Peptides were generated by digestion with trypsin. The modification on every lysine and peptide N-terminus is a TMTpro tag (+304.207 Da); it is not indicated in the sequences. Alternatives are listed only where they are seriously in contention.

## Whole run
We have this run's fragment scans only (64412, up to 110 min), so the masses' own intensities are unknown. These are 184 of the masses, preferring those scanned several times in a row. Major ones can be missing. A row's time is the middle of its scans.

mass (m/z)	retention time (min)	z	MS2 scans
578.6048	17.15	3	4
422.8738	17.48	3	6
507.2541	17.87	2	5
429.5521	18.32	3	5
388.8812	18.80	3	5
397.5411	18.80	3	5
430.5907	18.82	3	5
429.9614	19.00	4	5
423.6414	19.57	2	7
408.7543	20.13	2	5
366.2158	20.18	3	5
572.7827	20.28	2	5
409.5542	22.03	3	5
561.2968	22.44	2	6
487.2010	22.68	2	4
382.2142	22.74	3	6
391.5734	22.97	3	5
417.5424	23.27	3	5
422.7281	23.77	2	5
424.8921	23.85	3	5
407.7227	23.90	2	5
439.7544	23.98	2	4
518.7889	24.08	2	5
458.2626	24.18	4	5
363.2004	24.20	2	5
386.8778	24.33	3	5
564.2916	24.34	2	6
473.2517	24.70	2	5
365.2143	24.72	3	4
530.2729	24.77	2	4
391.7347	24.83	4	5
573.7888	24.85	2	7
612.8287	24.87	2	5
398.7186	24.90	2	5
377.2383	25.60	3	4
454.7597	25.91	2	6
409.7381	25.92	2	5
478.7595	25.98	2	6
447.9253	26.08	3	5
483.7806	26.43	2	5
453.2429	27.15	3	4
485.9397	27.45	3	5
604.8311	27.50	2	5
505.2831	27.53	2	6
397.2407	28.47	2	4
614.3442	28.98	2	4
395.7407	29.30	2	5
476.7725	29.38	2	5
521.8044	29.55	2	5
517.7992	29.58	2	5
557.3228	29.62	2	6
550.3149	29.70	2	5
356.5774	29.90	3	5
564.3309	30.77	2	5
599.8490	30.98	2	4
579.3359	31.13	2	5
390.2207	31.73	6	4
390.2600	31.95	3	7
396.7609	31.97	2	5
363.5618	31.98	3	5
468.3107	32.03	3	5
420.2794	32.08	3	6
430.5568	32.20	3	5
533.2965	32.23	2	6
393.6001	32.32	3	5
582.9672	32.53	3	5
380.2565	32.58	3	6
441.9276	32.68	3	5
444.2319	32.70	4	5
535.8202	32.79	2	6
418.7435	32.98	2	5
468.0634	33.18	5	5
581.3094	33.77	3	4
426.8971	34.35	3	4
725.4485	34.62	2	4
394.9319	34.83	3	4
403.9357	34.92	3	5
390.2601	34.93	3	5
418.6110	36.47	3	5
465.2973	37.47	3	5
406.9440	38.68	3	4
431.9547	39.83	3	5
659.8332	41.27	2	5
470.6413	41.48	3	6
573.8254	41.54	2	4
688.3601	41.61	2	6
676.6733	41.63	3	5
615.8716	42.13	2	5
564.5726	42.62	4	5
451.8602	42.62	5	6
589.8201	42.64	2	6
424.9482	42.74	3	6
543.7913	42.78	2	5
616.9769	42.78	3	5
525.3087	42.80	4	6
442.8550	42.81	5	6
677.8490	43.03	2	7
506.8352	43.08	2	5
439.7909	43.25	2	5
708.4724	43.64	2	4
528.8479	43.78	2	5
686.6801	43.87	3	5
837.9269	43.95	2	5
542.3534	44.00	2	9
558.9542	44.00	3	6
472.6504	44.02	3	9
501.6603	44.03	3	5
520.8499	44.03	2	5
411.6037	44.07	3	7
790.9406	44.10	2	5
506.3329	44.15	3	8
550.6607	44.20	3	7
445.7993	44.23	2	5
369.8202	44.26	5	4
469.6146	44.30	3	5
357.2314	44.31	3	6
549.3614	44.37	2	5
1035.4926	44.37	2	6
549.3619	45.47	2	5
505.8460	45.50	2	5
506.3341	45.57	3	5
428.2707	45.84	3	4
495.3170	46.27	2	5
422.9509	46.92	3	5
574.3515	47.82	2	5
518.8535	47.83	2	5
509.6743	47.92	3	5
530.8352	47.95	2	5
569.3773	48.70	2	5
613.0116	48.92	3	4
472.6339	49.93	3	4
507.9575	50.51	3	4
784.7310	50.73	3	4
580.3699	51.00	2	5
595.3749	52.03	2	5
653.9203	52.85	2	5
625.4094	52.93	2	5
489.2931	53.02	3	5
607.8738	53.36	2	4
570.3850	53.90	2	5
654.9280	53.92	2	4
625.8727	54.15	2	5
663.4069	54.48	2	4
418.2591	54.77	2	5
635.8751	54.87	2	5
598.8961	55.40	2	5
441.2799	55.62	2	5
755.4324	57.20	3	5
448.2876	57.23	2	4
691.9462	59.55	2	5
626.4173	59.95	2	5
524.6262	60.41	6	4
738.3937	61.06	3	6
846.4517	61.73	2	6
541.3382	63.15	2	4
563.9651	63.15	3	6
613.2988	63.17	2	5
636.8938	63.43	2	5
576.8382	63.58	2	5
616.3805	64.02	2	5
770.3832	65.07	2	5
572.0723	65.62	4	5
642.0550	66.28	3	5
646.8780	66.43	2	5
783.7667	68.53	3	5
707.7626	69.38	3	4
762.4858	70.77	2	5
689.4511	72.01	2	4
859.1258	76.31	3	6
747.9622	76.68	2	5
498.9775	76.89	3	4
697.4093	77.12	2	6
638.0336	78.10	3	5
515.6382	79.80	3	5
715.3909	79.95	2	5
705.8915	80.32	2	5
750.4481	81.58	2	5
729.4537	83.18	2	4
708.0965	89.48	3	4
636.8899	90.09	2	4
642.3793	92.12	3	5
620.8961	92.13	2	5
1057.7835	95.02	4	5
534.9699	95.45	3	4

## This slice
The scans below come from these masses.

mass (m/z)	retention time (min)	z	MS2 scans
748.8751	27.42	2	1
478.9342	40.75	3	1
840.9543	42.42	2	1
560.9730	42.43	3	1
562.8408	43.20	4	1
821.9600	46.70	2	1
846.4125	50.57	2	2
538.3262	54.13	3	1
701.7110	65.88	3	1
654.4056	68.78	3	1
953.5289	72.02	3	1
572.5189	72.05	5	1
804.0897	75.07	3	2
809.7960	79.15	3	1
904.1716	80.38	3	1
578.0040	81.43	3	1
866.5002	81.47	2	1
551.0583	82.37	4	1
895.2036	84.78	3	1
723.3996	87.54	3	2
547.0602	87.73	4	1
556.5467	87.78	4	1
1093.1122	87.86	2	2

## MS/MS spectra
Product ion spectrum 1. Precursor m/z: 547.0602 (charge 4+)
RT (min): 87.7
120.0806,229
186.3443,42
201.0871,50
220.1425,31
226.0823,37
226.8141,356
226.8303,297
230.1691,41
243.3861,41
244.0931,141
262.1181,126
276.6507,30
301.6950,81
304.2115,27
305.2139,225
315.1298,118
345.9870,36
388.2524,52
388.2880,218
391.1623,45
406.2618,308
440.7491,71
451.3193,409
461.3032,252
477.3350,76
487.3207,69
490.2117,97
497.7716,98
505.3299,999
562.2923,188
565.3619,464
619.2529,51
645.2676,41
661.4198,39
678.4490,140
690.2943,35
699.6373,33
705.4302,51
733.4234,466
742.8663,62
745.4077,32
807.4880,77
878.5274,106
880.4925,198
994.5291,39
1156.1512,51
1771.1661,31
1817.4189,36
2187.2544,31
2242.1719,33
Peaks accounted for:
| m/z | ion |
|---|---|
| 120.08 | imm F |
| 201.09 | internal EA |
| 226.08 | internal NE-H2O |
| 244.09 | internal NE |
| 262.12 | internal FN |
| 305.21 | cleaved tag |
| 315.13 | internal NEA |
| 391.16 | internal FNE |
| 406.26 | b1+ |
| 451.32 | y1+ |
| 477.34 | a2+ |
| 487.32 | b2-H2O+ |
| 490.21 | internal PMFN |
| 505.33 | b2+ |
| 565.36 | y2+ |
| 619.25 | internal PMFNE |
| 661.42 | y3-NH3+ |
| 678.45 | y3+ |
| 690.29 | internal PMFNEA |
| 705.43 | a4+ |
| 733.42 | b4+ |
| 807.49 | y4+ |
| 878.53 | y5+ |
| 880.49 | b5+ |
| 994.53 | b6+ |
Interpretation: TVPMFNEALAELNK
P(correct): 99%
Runners-up: none found

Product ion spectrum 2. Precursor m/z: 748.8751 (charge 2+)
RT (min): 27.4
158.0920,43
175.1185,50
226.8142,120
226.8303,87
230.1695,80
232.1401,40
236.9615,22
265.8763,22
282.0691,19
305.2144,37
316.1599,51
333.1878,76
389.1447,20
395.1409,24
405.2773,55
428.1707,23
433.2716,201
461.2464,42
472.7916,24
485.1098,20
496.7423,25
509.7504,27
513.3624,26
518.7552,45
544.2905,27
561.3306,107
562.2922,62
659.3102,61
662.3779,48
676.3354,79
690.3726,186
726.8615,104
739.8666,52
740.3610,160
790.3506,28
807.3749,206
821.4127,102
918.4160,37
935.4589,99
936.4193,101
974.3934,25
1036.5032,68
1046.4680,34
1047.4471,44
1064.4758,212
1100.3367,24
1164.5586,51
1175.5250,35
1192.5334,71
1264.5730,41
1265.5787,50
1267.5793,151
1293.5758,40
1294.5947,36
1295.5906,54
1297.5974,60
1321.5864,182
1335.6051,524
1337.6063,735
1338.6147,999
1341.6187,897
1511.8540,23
Peaks accounted for:
| m/z | ion |
|---|---|
| 158.09 | y1-NH3+ |
| 175.12 | y1+ |
| 232.14 | y2+ |
| 305.21 | cleaved tag |
| 316.16 | y3-NH3+ |
| 333.19 | y3+ |
| 389.14 | internal QEM |
| 405.28 | a1+ |
| 433.27 | b1+ |
| 461.25 | y4+ |
| 561.33 | b2+ |
| 562.29 | y5+ |
| 659.31 | y6-NH3+ |
| 662.38 | a3+ |
| 676.34 | y6+ |
| 690.37 | b3+ |
| 739.87 | precursor-H2O++ |
| 740.36 | precursor-NH3++ |
| 790.35 | y7-NH3+ |
| 807.37 | y7+ |
| 821.41 | b4+ |
| 935.46 | b5+ |
| 936.42 | y8+ |
| 1036.50 | b6+ |
| 1046.47 | y9-H2O+ |
| 1047.45 | y9-NH3+ |
| 1064.48 | y9+ |
| 1164.56 | b7+ |
Interpretation: QQEMNTQTGR
P(correct): 99%
Runners-up: none found

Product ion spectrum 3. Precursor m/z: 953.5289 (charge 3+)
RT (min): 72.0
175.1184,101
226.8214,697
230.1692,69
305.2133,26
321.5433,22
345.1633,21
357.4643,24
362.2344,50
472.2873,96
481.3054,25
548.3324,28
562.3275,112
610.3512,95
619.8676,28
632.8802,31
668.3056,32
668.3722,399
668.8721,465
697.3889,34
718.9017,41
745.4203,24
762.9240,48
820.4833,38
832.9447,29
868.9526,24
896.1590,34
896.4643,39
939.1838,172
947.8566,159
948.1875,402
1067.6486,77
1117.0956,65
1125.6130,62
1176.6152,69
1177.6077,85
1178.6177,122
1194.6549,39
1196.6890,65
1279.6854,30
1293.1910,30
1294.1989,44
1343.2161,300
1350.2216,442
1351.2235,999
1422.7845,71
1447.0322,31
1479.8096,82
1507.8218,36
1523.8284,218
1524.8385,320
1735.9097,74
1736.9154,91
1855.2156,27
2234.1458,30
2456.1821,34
Peaks accounted for:
| m/z | ion |
|---|---|
| 175.12 | y1+ |
| 305.21 | cleaved tag |
| 362.23 | b1+ |
| 472.29 | y4+ |
| 481.31 | a2+ |
| 562.33 | b7++ |
| 610.35 | b3+ |
| 668.37 | b9++ |
| 668.87 | b9++ iso1 |
| 718.90 | b10++ |
| 820.48 | b5+ |
| 896.46 | b13++ |
| 947.86 | precursor-NH3+++ |
| 948.19 | precursor-NH3+++ iso1 |
| 1067.65 | y6+ |
| 1196.69 | y7+ |
| 1293.19 | b17++ |
| 1422.78 | y9+ |
| 1523.83 | y10+ |
| 1524.84 | y10+ iso1 |
| 1735.91 | y12+ |
| 1736.92 | y12+ iso1 |
Interpretation: GFTPLFRPDTPEEYKPTVR
P(correct): 99%
Runners-up: none found

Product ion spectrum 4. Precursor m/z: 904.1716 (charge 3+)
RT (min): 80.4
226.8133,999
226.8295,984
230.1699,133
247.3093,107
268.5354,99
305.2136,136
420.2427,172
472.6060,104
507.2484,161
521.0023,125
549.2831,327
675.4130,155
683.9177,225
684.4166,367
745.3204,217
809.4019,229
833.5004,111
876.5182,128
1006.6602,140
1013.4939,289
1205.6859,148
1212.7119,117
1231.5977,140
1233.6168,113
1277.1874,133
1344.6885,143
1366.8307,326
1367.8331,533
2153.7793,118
Peaks accounted for:
| m/z | ion |
|---|---|
| 305.21 | cleaved tag |
| 420.24 | b1+ |
| 549.28 | b2+ |
| 675.41 | y7-NH3++ |
| 683.92 | y7++ |
| 684.42 | y7++ iso1 |
| 809.40 | b4+ |
| 1013.49 | b6+ |
| 1231.60 | b8+ |
| 1344.69 | b9+ |
| 1366.83 | y7+ |
| 1367.83 | y7+ iso1 |
Interpretation: DEPYFGFAIPGTNNKK
P(correct): 90%
Runners-up: none found

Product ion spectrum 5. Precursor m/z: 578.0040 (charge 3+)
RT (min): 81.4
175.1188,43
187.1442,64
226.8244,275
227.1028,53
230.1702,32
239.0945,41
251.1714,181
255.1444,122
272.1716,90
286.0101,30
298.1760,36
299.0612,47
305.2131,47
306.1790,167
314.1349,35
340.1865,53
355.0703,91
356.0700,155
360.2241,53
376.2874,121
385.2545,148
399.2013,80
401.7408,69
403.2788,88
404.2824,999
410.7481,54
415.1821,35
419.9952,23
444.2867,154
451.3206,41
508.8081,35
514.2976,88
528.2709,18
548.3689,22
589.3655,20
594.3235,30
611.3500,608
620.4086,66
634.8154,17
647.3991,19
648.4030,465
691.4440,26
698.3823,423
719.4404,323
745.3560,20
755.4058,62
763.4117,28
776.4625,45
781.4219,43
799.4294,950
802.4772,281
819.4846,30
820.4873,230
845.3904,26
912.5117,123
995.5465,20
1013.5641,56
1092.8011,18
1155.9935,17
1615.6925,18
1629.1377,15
Peaks accounted for:
| m/z | ion |
|---|---|
| 175.12 | y1+ |
| 227.10 | internal PE |
| 255.14 | y2-NH3+ |
| 272.17 | y2+ |
| 305.21 | cleaved tag |
| 306.18 | y5++ |
| 314.13 | internal SPE |
| 340.19 | internal PEL |
| 376.29 | a1+ |
| 385.25 | y3+ |
| 404.28 | b1+ |
| 415.18 | internal TSPE |
| 514.30 | y4+ |
| 594.32 | y5-NH3+ |
| 611.35 | y5+ |
| 620.41 | a3+ |
| 648.40 | b3+ |
| 691.44 | a4+ |
| 698.38 | y6+ |
| 719.44 | b4+ |
| 781.42 | y7-H2O+ |
| 799.43 | y7+ |
| 802.48 | b5-H2O+ |
| 820.49 | b5+ |
| 912.51 | y8+ |
| 995.55 | y9-H2O+ |
| 1013.56 | y9+ |
Interpretation: VPFATITSPELPR
P(correct): 99%
Runners-up: none found

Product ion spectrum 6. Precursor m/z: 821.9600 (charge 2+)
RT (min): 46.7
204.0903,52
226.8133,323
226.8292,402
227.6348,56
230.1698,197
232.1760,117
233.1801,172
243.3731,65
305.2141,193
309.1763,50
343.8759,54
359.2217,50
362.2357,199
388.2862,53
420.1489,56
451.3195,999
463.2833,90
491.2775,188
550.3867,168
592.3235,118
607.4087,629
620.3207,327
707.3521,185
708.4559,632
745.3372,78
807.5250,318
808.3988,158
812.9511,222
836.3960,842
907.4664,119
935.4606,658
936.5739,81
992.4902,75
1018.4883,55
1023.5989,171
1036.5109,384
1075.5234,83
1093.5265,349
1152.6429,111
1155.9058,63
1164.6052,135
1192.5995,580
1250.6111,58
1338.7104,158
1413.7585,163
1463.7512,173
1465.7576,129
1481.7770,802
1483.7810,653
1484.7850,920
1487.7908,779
Peaks accounted for:
| m/z | ion |
|---|---|
| 305.21 | cleaved tag |
| 362.24 | b1+ |
| 451.32 | y1+ |
| 463.28 | a2+ |
| 491.28 | b2+ |
| 550.39 | y2+ |
| 592.32 | a3+ |
| 607.41 | y3+ |
| 620.32 | b3+ |
| 707.35 | b4+ |
| 708.46 | y4+ |
| 807.53 | y5+ |
| 808.40 | a5+ |
| 812.95 | precursor-H2O++ |
| 836.40 | b5+ |
| 907.47 | a6+ |
| 935.46 | b6+ |
| 936.57 | y6+ |
| 1023.60 | y7+ |
| 1036.51 | b7+ |
| 1075.52 | b8-H2O+ |
| 1093.53 | b8+ |
| 1152.64 | y8+ |
| 1164.61 | a9+ |
| 1192.60 | b9+ |
Interpretation: GQ(+0.98)ESEVTGVK
P(correct): 99%
Runners-up: none found

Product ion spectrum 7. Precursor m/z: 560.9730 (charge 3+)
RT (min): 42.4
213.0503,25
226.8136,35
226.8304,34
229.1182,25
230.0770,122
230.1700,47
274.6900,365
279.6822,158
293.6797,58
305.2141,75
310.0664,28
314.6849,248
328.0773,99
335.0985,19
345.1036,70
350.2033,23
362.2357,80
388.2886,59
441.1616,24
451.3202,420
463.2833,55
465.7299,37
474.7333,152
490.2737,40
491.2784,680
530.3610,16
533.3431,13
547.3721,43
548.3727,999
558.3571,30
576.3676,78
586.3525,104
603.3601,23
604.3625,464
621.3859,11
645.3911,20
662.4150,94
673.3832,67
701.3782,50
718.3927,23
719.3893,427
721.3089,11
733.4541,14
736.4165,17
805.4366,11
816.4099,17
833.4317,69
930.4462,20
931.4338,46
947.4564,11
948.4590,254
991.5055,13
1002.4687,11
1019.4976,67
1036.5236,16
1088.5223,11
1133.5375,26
Peaks accounted for:
| m/z | ion |
|---|---|
| 229.12 | internal ID |
| 230.08 | internal DN |
| 274.69 | y2++ |
| 305.21 | cleaved tag |
| 345.10 | internal DND |
| 362.24 | b1+ |
| 451.32 | y1+ |
| 463.28 | a2+ |
| 491.28 | b2+ |
| 530.36 | y2-H2O+ |
| 548.37 | y2+ |
| 576.37 | a3+ |
| 586.35 | b3-H2O+ |
| 604.36 | b3+ |
| 645.39 | y3-NH3+ |
| 662.42 | y3+ |
| 701.38 | b4-H2O+ |
| 719.39 | b4+ |
| 733.45 | y4+ |
| 805.44 | a5+ |
| 816.41 | b5-NH3+ |
| 833.43 | b5+ |
| 930.45 | b6-H2O+ |
| 931.43 | b6-NH3+ |
| 948.46 | b6+ |
| 991.51 | a7+ |
| 1002.47 | b7-NH3+ |
| 1019.50 | b7+ |
| 1133.54 | b8+ |
Interpretation: GEIDNDANPK
P(correct): 99%
Runners-up: none found

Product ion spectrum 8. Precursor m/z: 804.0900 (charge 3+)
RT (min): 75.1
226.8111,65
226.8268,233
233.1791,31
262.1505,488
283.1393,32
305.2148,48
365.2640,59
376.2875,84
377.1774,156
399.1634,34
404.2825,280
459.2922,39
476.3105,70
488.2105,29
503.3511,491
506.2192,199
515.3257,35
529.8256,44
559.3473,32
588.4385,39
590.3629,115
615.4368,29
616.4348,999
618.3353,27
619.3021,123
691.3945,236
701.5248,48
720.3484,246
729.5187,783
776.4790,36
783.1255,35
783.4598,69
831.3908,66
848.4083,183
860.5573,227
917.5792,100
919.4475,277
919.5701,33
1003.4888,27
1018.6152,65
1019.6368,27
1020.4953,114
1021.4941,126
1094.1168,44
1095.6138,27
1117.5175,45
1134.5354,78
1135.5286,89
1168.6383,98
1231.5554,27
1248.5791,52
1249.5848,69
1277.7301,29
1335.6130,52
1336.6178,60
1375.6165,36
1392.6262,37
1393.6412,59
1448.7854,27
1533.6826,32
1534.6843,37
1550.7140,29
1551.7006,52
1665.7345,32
Peaks accounted for:
| m/z | ion |
|---|---|
| 262.15 | y2+ |
| 305.21 | cleaved tag |
| 376.29 | a1+ |
| 377.18 | y3+ |
| 404.28 | b1+ |
| 488.21 | y4-H2O+ |
| 503.35 | b2+ |
| 506.22 | y4+ |
| 588.44 | a3+ |
| 616.43 | b3+ |
| 619.30 | y5+ |
| 701.52 | a4+ |
| 720.35 | y6+ |
| 729.52 | b4+ |
| 831.39 | y7-NH3+ |
| 848.41 | y7+ |
| 860.56 | b5+ |
| 917.58 | b6+ |
| 919.45 | y8+ |
| 1020.50 | y9+ |
| 1021.49 | y9+ iso1 |
| 1117.52 | y10-NH3+ |
| 1134.54 | y10+ |
| 1231.56 | y11-NH3+ |
| 1248.58 | y11+ |
| 1249.58 | y11+ iso1 |
| 1335.61 | y12+ |
| 1336.62 | y12+ iso1 |
| 1375.62 | y13-NH3+ |
| 1392.63 | y13+ |
| 1393.64 | y13+ iso1 |
| 1533.68 | y15-NH3+ |
| 1534.68 | y15-NH3+ iso1 |
| 1550.71 | y15+ |
Interpretation: VVLIMGTGSNNTAQTIEDSR
P(correct): 99%
Runners-up: none found

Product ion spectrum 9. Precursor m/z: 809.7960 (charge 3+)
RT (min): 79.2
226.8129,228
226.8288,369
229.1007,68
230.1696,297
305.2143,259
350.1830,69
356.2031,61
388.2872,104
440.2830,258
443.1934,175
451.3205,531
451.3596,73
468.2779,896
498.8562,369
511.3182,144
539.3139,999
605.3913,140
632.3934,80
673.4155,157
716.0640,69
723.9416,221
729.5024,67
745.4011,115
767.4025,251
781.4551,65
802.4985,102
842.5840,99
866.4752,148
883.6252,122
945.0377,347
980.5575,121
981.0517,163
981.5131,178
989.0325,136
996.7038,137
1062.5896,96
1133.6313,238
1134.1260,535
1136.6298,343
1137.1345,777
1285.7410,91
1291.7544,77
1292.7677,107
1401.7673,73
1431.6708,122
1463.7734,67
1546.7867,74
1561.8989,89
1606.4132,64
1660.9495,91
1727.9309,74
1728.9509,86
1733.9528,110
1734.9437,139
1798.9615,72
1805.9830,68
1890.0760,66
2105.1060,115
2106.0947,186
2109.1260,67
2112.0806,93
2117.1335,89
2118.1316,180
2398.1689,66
Peaks accounted for:
| m/z | ion |
|---|---|
| 229.10 | internal PM |
| 305.21 | cleaved tag |
| 440.28 | a1+ |
| 443.19 | internal PMVD |
| 451.32 | y1+ |
| 468.28 | b1+ |
| 498.86 | y3++ |
| 511.32 | a2+ |
| 539.31 | b2+ |
| 673.42 | y6++ |
| 723.94 | y7++ |
| 767.40 | b4+ |
| 781.46 | y8++ |
| 866.48 | b5+ |
| 883.63 | y2+ |
| 945.04 | y11++ |
| 980.56 | y12++ |
| 981.05 | y12++ iso1 |
| 981.51 | b6+ |
| 989.03 | b12++ |
| 996.70 | y3+ |
| 1431.67 | b10+ |
| 1561.90 | y8+ |
| 1660.95 | y9+ |
Interpretation: YAPMVDTFSDLKK
P(correct): 99%
Runners-up: none found

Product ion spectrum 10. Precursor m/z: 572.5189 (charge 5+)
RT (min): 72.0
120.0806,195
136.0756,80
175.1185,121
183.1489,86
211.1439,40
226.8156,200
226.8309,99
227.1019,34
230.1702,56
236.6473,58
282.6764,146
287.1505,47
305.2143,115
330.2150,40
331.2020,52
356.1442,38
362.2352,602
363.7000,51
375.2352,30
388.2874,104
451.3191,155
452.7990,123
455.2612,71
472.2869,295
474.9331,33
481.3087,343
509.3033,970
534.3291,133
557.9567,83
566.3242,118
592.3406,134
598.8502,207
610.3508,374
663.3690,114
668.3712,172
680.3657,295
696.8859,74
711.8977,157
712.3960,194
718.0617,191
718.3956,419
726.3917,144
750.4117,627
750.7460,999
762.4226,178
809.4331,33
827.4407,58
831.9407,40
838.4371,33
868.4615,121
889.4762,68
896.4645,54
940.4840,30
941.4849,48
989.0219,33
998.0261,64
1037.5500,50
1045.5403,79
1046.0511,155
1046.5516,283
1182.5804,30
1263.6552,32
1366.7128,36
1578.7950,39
The same neutral mass as scan 3, in a different charge state and at about the same time. Recurring here: that scan's b1+, b3+, b9++, b13++, y1+ and y4+.
Peaks accounted for:
| m/z | ion |
|---|---|
| 120.08 | imm F |
| 136.08 | imm Y |
| 175.12 | y1+ |
| 183.15 | internal PL-CO |
| 211.14 | internal PL |
| 227.10 | internal PE |
| 236.65 | y4++ |
| 305.21 | cleaved tag |
| 356.14 | internal PEE |
| 362.24 | b1+ |
| 375.24 | y3+ |
| 452.80 | y5++ |
| 455.26 | y4-NH3+ |
| 472.29 | y4+ |
| 474.93 | y9+++ |
| 481.31 | a2+ |
| 509.30 | b2+ |
| 534.33 | y6++ |
| 592.34 | b3-H2O+ |
| 598.85 | y7++ |
| 610.35 | b3+ |
| 663.37 | y8++ |
| 668.37 | b9++ |
| 680.37 | y14+++ |
| 711.90 | y9++ |
| 712.40 | y9++ iso1 |
| 718.06 | y15+++ |
| 718.40 | y15+++ iso1 |
| 726.39 | internal PLFRPD |
| 750.41 | y16+++ |
| 750.75 | y16+++ iso1 |
| 762.42 | y10++ |
| 831.94 | b12++ |
| 868.46 | y12++ |
| 896.46 | b13++ |
Interpretation: GFTPLFRPDTPEEYKPTVR
P(correct): 99%
Runners-up: none found

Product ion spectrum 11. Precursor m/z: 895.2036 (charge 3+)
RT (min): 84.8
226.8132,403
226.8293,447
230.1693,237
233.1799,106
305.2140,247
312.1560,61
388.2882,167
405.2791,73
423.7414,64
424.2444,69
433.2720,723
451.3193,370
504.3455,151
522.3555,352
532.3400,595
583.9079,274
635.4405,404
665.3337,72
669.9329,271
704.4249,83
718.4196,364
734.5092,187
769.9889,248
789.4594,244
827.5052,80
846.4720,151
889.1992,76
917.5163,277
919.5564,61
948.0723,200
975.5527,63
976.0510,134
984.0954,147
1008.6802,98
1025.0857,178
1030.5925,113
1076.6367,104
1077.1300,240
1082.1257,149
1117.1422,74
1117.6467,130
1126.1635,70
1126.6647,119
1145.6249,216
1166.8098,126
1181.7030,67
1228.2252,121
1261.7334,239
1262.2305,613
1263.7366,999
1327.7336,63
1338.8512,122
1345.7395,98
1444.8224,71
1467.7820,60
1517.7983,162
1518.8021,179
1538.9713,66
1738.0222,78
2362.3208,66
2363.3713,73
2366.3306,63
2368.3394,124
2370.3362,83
Peaks accounted for:
| m/z | ion |
|---|---|
| 305.21 | cleaved tag |
| 405.28 | a1+ |
| 433.27 | b1+ |
| 451.32 | y1+ |
| 504.35 | a2+ |
| 522.36 | y2+ |
| 532.34 | b2+ |
| 583.91 | y5++ |
| 635.44 | y3+ |
| 669.93 | y7++ |
| 704.42 | internal VGDK |
| 718.42 | b3+ |
| 734.51 | y4+ |
| 769.99 | y9++ |
| 789.46 | b4+ |
| 827.51 | y10++ |
| 846.47 | b5+ |
| 889.20 | precursor-H2O+++ |
| 917.52 | b6+ |
| 919.56 | y12++ |
| 948.07 | y13++ |
| 975.55 | b13++ |
| 976.05 | b13++ iso1 |
| 1025.09 | b14++ |
| 1030.59 | b7+ |
| 1076.64 | y15++ |
| 1077.13 | y15++ iso1 |
| 1117.14 | b16++ |
| 1117.65 | y16-NH3++ |
| 1126.16 | y16++ |
| 1126.66 | y16++ iso1 |
| 1145.62 | b8+ |
| 1166.81 | y5+ |
| 1327.73 | b10-H2O+ |
| 1338.85 | y7+ |
| 1345.74 | b10+ |
| 1517.80 | b12+ |
| 1518.80 | b12+ iso1 |
| 1538.97 | y9+ |
Interpretation: QVWAGAIDTVGDKVLAK
P(correct): 99%
Runners-up: none found

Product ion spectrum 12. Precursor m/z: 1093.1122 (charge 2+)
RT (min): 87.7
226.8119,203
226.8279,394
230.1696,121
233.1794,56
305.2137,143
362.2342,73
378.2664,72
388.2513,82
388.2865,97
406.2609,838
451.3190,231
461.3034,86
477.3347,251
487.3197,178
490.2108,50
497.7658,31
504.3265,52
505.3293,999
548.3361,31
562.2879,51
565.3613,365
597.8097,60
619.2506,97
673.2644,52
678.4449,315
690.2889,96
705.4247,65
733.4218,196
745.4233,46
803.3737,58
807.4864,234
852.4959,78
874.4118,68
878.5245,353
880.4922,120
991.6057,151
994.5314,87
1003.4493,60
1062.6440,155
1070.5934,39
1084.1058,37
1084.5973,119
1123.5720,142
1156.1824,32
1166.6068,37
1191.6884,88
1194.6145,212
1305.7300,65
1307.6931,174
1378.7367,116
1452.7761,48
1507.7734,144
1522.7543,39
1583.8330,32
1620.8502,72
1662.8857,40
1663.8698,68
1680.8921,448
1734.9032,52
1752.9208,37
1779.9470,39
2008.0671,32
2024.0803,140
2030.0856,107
The same neutral mass as scan 1, at another charge and at about the same time. The peaks in common include that scan's b4+, b5+, b6+, y1+, y2+, y3+, y4+ and y5+.
Peaks accounted for:
| m/z | ion |
|---|---|
| 305.21 | cleaved tag |
| 378.27 | a1+ |
| 406.26 | b1+ |
| 451.32 | y1+ |
| 477.33 | a2+ |
| 487.32 | b2-H2O+ |
| 490.21 | internal PMFN |
| 505.33 | b2+ |
| 548.34 | y2-NH3+ |
| 565.36 | y2+ |
| 619.25 | internal PMFNE |
| 678.44 | y3+ |
| 690.29 | internal PMFNEA |
| 705.42 | a4+ |
| 733.42 | b4+ |
| 807.49 | y4+ |
| 852.50 | a5+ |
| 878.52 | y5+ |
| 880.49 | b5+ |
| 991.61 | y6+ |
| 994.53 | b6+ |
| 1062.64 | y7+ |
| 1084.11 | precursor-H2O++ |
| 1084.60 | precursor-NH3++ |
| 1123.57 | b7+ |
| 1191.69 | y8+ |
| 1194.61 | b8+ |
| 1305.73 | y9+ |
| 1307.69 | b9+ |
| 1378.74 | b10+ |
| 1507.77 | b11+ |
| 1583.83 | y11+ |
| 1620.85 | b12+ |
| 1662.89 | y12-H2O+ |
| 1663.87 | y12-NH3+ |
| 1680.89 | y12+ |
| 1734.90 | b13+ |
| 1779.95 | y13+ |
Interpretation: TVPMFNEALAELNK
P(correct): 99%
Runners-up: none found

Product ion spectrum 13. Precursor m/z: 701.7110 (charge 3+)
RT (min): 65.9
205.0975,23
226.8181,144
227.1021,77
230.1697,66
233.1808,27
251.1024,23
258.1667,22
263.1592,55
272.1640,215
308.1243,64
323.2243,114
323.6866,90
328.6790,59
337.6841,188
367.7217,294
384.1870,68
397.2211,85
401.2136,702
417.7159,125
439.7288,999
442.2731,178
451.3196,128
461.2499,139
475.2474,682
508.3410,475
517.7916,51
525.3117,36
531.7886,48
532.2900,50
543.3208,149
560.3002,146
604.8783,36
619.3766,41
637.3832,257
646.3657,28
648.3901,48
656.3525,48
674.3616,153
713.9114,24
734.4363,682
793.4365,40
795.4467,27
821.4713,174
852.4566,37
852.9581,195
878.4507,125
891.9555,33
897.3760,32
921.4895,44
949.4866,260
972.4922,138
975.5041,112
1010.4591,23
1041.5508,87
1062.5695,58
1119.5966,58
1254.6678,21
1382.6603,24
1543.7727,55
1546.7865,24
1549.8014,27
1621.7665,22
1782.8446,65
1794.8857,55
Peaks accounted for:
| m/z | ion |
|---|---|
| 205.10 | internal FG |
| 227.10 | internal PE |
| 251.10 | internal YS |
| 263.16 | b2-H2O++ |
| 272.16 | b2++ |
| 308.12 | internal GYS |
| 328.68 | b3-H2O++ |
| 337.68 | b3++ |
| 367.72 | y4++ |
| 439.73 | b5++ |
| 442.27 | b1+ |
| 451.32 | y1+ |
| 475.25 | b6++ |
| 508.34 | y2+ |
| 525.31 | b2-H2O+ |
| 531.79 | b7++ |
| 532.29 | b7++ iso1 |
| 543.32 | b2+ |
| 560.30 | b8++ |
| 619.38 | y3-H2O+ |
| 637.38 | y3+ |
| 646.37 | a3+ |
| 656.35 | b3-H2O+ |
| 674.36 | b3+ |
| 734.44 | y4+ |
| 821.47 | y5+ |
| 878.45 | b5+ |
| 921.49 | a6+ |
| 949.49 | b6+ |
| 1041.55 | y7+ |
| 1062.57 | b7+ |
| 1119.60 | b8+ |
| 1543.77 | y12-NH3+ |
Interpretation: HTMFGAIGYSPEGK
P(correct): 99%
Runners-up: none found

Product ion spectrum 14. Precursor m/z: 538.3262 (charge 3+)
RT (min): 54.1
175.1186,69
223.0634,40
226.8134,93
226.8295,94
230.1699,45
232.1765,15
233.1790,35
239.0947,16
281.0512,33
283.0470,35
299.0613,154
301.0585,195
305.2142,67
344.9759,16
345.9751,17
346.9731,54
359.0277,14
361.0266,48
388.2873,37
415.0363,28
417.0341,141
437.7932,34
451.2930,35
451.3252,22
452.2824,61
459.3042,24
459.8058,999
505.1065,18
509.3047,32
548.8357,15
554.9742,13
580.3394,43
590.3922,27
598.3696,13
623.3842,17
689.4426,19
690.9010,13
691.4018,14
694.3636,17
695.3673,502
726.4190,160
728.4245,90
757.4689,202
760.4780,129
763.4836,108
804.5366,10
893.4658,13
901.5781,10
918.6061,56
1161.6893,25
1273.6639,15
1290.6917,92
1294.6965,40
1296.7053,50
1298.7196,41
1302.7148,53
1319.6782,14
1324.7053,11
Peaks accounted for:
| m/z | ion |
|---|---|
| 175.12 | y1+ |
| 305.21 | cleaved tag |
| 451.29 | y5-NH3++ |
| 452.28 | b1+ |
| 459.81 | y5++ |
| 509.30 | b2+ |
| 580.34 | b3+ |
| 590.39 | y2-NH3+ |
| 695.37 | b4+ |
| 893.47 | b6+ |
| 901.58 | y5-NH3+ |
| 918.61 | y5+ |
| 1161.69 | y8+ |
Interpretation: FGADPTLKR
P(correct): 98%
Runners-up: none found

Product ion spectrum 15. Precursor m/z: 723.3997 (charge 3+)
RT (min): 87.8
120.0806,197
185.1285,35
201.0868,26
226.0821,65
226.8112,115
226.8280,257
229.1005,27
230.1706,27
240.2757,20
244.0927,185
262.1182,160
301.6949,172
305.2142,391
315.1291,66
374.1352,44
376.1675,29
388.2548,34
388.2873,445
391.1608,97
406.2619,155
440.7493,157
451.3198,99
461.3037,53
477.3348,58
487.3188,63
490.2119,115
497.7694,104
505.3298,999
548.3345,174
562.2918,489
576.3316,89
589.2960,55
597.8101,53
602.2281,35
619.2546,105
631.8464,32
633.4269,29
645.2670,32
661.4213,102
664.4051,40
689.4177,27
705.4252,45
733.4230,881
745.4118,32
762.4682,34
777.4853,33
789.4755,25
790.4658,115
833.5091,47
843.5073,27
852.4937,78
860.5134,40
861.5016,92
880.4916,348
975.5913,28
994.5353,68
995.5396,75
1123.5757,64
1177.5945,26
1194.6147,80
Compared with scan 12, the neutral mass is about 17.03 Da lighter. Recurring here: scan 12's b1+, b2+, b4+, b5+, b6+, b7+, b8+ and y1+. Moved by the same mass: that scan's y2+ to 548.33, y3+ to 661.42, y4+ to 790.47, y5+ to 861.50.
Peaks accounted for:
| m/z | ion |
|---|---|
| 120.08 | imm F |
| 185.13 | internal AL |
| 201.09 | internal EA |
| 226.08 | internal NE-H2O |
| 229.10 | internal PM |
| 244.09 | internal NE |
| 262.12 | internal FN |
| 305.21 | cleaved tag |
| 315.13 | internal NEA |
| 376.17 | internal PMF |
| 391.16 | internal FNE |
| 406.26 | b1+ |
| 451.32 | y1+ |
| 477.33 | a2+ |
| 487.32 | b2-H2O+ |
| 490.21 | internal PMFN |
| 505.33 | b2+ |
| 548.33 | y2+ |
| 619.25 | internal PMFNE |
| 661.42 | y3+ |
| 705.43 | a4+ |
| 733.42 | b4+ |
| 790.47 | y4+ |
| 852.49 | a5+ |
| 861.50 | y5+ |
| 880.49 | b5+ |
| 994.54 | b6+ |
| 995.54 | b6+ iso1 |
| 1123.58 | b7+ |
| 1177.59 | b8-NH3+ |
| 1194.61 | b8+ |
Interpretation: TVPMFNEALAELN(-17.03)K
P(correct): 75%
Runners-up: something else, 25%

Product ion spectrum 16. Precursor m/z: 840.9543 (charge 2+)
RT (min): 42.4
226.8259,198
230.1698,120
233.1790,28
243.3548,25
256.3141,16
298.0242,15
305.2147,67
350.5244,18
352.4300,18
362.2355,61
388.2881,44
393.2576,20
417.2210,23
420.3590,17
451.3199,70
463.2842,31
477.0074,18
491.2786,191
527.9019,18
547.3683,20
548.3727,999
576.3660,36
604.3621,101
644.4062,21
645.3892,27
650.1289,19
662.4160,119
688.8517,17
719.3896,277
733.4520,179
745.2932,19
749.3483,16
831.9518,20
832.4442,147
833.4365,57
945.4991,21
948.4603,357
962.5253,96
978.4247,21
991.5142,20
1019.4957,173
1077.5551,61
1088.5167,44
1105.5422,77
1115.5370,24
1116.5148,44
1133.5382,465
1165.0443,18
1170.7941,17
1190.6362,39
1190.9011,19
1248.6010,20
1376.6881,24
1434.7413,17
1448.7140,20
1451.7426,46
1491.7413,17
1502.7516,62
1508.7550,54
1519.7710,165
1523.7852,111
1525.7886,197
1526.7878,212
The same neutral mass as scan 7, in a different charge state and at about the same time. Shared peaks include that scan's b5+, b6+, b7+, b8+, y1+, y2+, y3+ and y4+.
Peaks accounted for:
| m/z | ion |
|---|---|
| 305.21 | cleaved tag |
| 362.24 | b1+ |
| 451.32 | y1+ |
| 463.28 | a2+ |
| 491.28 | b2+ |
| 548.37 | y2+ |
| 576.37 | a3+ |
| 604.36 | b3+ |
| 644.41 | y3-H2O+ |
| 645.39 | y3-NH3+ |
| 662.42 | y3+ |
| 719.39 | b4+ |
| 733.45 | y4+ |
| 831.95 | precursor-H2O++ |
| 832.44 | precursor-NH3++ |
| 833.44 | b5+ |
| 945.50 | y6-NH3+ |
| 948.46 | b6+ |
| 962.53 | y6+ |
| 1019.50 | b7+ |
| 1077.56 | y7+ |
| 1105.54 | a8+ |
| 1115.54 | b8-H2O+ |
| 1116.51 | b8-NH3+ |
| 1133.54 | b8+ |
| 1190.64 | y8+ |
Interpretation: GEIDNDANPK
P(correct): 99%
Runners-up: none found

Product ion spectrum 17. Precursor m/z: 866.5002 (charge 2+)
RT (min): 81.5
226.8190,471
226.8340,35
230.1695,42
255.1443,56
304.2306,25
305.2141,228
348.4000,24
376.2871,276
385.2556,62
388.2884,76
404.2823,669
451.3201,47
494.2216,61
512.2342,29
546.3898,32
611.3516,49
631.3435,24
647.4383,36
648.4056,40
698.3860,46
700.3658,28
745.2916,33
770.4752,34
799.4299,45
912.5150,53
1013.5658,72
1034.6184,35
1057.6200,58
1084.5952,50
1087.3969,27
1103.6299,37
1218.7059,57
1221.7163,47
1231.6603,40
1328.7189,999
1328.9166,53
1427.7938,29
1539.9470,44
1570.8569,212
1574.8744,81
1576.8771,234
The same neutral mass as scan 5, at another charge and at about the same time. Recurring here: that scan's b1+, b3+, y3+, y5+, y6+, y7+, y8+ and y9+.
Peaks accounted for:
| m/z | ion |
|---|---|
| 255.14 | y2-NH3+ |
| 305.21 | cleaved tag |
| 376.29 | a1+ |
| 385.26 | y3+ |
| 404.28 | b1+ |
| 611.35 | y5+ |
| 631.34 | internal PFATIT |
| 648.41 | b3+ |
| 698.39 | y6+ |
| 799.43 | y7+ |
| 912.52 | y8+ |
| 1013.57 | y9+ |
| 1034.62 | b7+ |
| 1084.60 | y10+ |
| 1218.71 | b9+ |
| 1231.66 | y11+ |
| 1328.72 | y12+ |
Interpretation: VPFATITSPELPR
P(correct): 99%
Runners-up: none found

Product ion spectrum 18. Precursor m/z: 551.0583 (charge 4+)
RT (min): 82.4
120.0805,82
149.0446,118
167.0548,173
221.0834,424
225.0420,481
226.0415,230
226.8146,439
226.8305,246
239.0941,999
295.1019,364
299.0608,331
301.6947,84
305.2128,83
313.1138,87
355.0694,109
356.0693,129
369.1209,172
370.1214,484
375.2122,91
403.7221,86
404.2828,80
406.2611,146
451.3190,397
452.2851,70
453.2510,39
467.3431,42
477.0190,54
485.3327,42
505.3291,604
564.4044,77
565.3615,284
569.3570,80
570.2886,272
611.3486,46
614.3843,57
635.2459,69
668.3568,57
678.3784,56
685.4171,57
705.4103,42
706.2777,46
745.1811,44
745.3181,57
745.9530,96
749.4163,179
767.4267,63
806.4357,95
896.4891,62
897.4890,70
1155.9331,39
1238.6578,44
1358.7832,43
Compared with scan 1, this peptide measures about 15.99 Da heavier. Recurring here: scan 1's b1+, b2+, y1+ and y2+. Shifted by that mass: scan 1's b4+ to 749.42, b5+ to 896.49.
Peaks accounted for:
| m/z | ion |
|---|---|
| 120.08 | imm F |
| 305.21 | cleaved tag |
| 406.26 | b1+ |
| 451.32 | y1+ |
| 505.33 | b2+ |
| 565.36 | y2+ |
| 635.25 | internal PM(+15.99)FNE |
| 685.42 | b4-CH4SO+ |
| 749.42 | b4+ |
| 896.49 | b5+ |
| 897.49 | b5+ iso1 |
Interpretation: TVPM(+15.99)FNEALAELNK
P(correct): 90%
Runners-up: none found

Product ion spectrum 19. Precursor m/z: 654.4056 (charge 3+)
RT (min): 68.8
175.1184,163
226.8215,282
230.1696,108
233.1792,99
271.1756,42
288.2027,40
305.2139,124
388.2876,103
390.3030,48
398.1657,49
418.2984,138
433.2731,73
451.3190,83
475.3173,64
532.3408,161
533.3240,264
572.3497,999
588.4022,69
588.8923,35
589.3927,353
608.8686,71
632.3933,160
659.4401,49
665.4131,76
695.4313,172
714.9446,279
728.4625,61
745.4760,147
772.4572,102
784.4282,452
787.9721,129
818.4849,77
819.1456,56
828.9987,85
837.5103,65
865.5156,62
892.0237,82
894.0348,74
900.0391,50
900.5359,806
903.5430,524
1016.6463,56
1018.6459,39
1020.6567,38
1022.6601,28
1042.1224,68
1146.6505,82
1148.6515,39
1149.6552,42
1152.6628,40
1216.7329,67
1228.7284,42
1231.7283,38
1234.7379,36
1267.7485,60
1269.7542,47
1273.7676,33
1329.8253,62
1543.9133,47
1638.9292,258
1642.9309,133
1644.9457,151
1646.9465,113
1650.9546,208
Peaks accounted for:
| m/z | ion |
|---|---|
| 175.12 | y1+ |
| 271.18 | y2-NH3+ |
| 288.20 | y2+ |
| 305.21 | cleaved tag |
| 390.30 | a1+ |
| 398.17 | internal PDGQ |
| 418.30 | b1+ |
| 533.32 | b2+ |
| 572.35 | y5+ |
| 589.39 | b5++ |
| 608.87 | y8++ |
| 632.39 | b3+ |
| 665.41 | y9++ |
| 695.43 | b7++ |
| 714.94 | y10++ |
| 745.48 | b4+ |
| 772.46 | y11++ |
| 784.43 | y7+ |
| 787.97 | b9++ |
| 829.00 | b10-NH3++ |
| 837.51 | b10++ |
| 1216.73 | y8+ |
| 1329.83 | y9+ |
| 1543.91 | y11+ |
Interpretation: LDVIKPDGQVLR
P(correct): 99%
Runners-up: none found

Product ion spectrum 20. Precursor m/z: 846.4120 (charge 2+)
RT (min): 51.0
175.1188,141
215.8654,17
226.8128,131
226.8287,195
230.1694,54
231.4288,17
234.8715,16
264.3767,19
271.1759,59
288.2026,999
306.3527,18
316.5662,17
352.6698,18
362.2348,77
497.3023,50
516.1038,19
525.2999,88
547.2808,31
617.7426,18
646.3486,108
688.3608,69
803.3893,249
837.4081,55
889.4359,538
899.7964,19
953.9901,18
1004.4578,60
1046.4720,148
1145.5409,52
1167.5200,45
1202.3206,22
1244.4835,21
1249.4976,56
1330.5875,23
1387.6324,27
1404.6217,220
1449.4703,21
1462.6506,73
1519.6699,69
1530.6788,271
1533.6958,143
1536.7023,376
Peaks accounted for:
| m/z | ion |
|---|---|
| 175.12 | y1+ |
| 271.18 | y2-NH3+ |
| 288.20 | y2+ |
| 362.23 | b1+ |
| 497.30 | a2+ |
| 525.30 | b2+ |
| 547.28 | y5+ |
| 646.35 | y6+ |
| 688.36 | b3+ |
| 803.39 | b4+ |
| 837.41 | precursor-H2O++ |
| 889.44 | y9+ |
| 1004.46 | y10+ |
| 1046.47 | b7+ |
| 1145.54 | b8+ |
| 1167.52 | y11+ |
| 1330.59 | y12+ |
| 1404.62 | b11+ |
Interpretation: GYYN(+0.98)GGEVGSDIR
P(correct): 99%
Runners-up: none found

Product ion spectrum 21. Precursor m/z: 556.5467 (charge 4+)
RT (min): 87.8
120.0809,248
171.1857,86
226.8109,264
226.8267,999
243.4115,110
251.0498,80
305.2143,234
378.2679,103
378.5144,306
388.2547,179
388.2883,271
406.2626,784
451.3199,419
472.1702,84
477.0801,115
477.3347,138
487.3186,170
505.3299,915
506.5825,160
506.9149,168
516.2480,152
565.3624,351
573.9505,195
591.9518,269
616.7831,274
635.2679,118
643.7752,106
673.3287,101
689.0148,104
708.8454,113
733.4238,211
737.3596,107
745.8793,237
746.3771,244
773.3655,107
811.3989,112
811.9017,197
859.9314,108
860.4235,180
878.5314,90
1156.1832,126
Against scan 1, the neutral mass is about 37.95 Da heavier. Shared peaks include that scan's b1+, b2+, b4+, y1+, y2+ and y5+.
Peaks accounted for:
| m/z | ion |
|---|---|
| 120.08 | imm F |
| 305.21 | cleaved tag |
| 378.27 | a1+ |
| 406.26 | b1+ |
| 451.32 | y1+ |
| 477.33 | a2+ |
| 487.32 | b2-H2O+ |
| 505.33 | b2+ |
| 565.36 | y2+ |
| 733.42 | b4+ |
| 737.36 | y10-NH3++ |
| 745.88 | y10++ |
| 746.38 | y10++ iso1 |
| 811.40 | y11++ |
| 811.90 | y11++ iso1 |
| 859.93 | y12++ |
| 878.53 | y5+ |
Interpretation: TVPMFNEALAELNK with a calcium ion in place of two protons (+37.947 Da); the site is not settled
P(correct): 90%
Runners-up: none found

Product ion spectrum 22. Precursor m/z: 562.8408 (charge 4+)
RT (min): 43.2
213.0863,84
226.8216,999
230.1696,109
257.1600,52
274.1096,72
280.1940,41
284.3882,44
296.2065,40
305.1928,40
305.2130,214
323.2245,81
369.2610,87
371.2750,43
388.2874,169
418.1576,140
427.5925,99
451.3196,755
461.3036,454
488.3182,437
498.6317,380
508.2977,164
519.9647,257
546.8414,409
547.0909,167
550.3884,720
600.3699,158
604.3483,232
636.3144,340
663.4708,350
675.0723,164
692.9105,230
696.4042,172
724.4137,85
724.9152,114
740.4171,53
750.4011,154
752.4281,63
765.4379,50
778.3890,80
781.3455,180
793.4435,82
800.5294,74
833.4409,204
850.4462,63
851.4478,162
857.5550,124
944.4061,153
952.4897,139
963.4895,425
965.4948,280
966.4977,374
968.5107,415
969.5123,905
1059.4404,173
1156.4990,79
Peaks accounted for:
| m/z | ion |
|---|---|
| 305.21 | cleaved tag |
| 369.26 | b1++ |
| 451.32 | y1+ |
| 546.84 | precursor-CH4SO++++ |
| 547.09 | precursor-CH4SO++++ iso1 |
| 550.39 | y2+ |
| 663.47 | y3+ |
| 696.40 | b6++ |
| 724.92 | b7++ |
| 793.44 | b8++ |
| 800.53 | y4+ |
| 857.56 | y5+ |
Interpretation: KLEM(+15.99)HQGHLVK
P(correct): 99%
Runners-up: none found

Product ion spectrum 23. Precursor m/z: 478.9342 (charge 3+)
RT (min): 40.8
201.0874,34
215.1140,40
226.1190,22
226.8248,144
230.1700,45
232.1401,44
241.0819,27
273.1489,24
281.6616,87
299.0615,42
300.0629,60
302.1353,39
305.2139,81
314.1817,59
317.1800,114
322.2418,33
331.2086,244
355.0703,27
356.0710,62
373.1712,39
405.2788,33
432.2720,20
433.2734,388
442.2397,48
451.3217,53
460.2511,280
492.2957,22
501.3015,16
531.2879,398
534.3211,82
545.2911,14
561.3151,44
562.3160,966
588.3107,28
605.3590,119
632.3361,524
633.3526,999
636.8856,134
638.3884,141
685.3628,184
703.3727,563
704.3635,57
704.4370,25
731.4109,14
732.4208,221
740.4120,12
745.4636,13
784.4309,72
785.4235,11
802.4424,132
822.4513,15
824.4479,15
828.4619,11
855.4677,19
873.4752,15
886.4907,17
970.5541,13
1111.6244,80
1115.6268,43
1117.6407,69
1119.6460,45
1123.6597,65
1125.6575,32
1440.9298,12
Peaks accounted for:
| m/z | ion |
|---|---|
| 201.09 | internal EA |
| 215.11 | y2-NH3+ |
| 232.14 | y2+ |
| 302.14 | internal TAE |
| 305.21 | cleaved tag |
| 314.18 | y3-NH3+ |
| 331.21 | y3+ |
| 373.17 | internal ATAE |
| 405.28 | a1+ |
| 433.27 | b1+ |
| 442.24 | y4-H2O+ |
| 460.25 | y4+ |
| 531.29 | y5+ |
| 534.32 | a2+ |
| 545.29 | b2-NH3+ |
| 562.32 | b2+ |
| 605.36 | a3+ |
| 632.34 | y6+ |
| 633.35 | b3+ |
| 685.36 | y7-H2O+ |
| 703.37 | y7+ |
| 732.42 | b4+ |
| 784.43 | y8-H2O+ |
| 802.44 | y8+ |
| 855.47 | y9-H2O+ |
| 873.48 | y9+ |
| 886.49 | b6-H2O+ |
Interpretation: QEAVATAEVGR
P(correct): 99%
Runners-up: none found

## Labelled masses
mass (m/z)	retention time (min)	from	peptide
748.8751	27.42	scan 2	QQEMNTQTGR
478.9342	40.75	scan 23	QEAVATAEVGR
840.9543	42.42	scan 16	GEIDNDANPK
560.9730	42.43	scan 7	GEIDNDANPK
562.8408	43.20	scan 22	KLEM(+15.99)HQGHLVK
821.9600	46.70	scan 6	GQ(+0.98)ESEVTGVK
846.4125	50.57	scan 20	GYYN(+0.98)GGEVGSDIR
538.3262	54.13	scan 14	FGADPTLKR
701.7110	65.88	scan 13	HTMFGAIGYSPEGK
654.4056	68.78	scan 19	LDVIKPDGQVLR
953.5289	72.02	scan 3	GFTPLFRPDTPEEYKPTVR
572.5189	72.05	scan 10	GFTPLFRPDTPEEYKPTVR
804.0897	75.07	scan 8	VVLIMGTGSNNTAQTIEDSR
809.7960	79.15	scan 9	YAPMVDTFSDLKK
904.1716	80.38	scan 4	DEPYFGFAIPGTNNKK
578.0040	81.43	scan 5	VPFATITSPELPR
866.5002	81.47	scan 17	VPFATITSPELPR
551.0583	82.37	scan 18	TVPM(+15.99)FNEALAELNK
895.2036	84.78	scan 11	QVWAGAIDTVGDKVLAK
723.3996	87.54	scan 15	TVPMFNEALAELN(-17.03)K (uncertain)
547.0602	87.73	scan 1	TVPMFNEALAELNK
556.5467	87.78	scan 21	TVPMFNEALAELNK plus a calcium ion in place of two protons (+37.947 Da), site not determined
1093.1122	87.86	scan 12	TVPMFNEALAELNK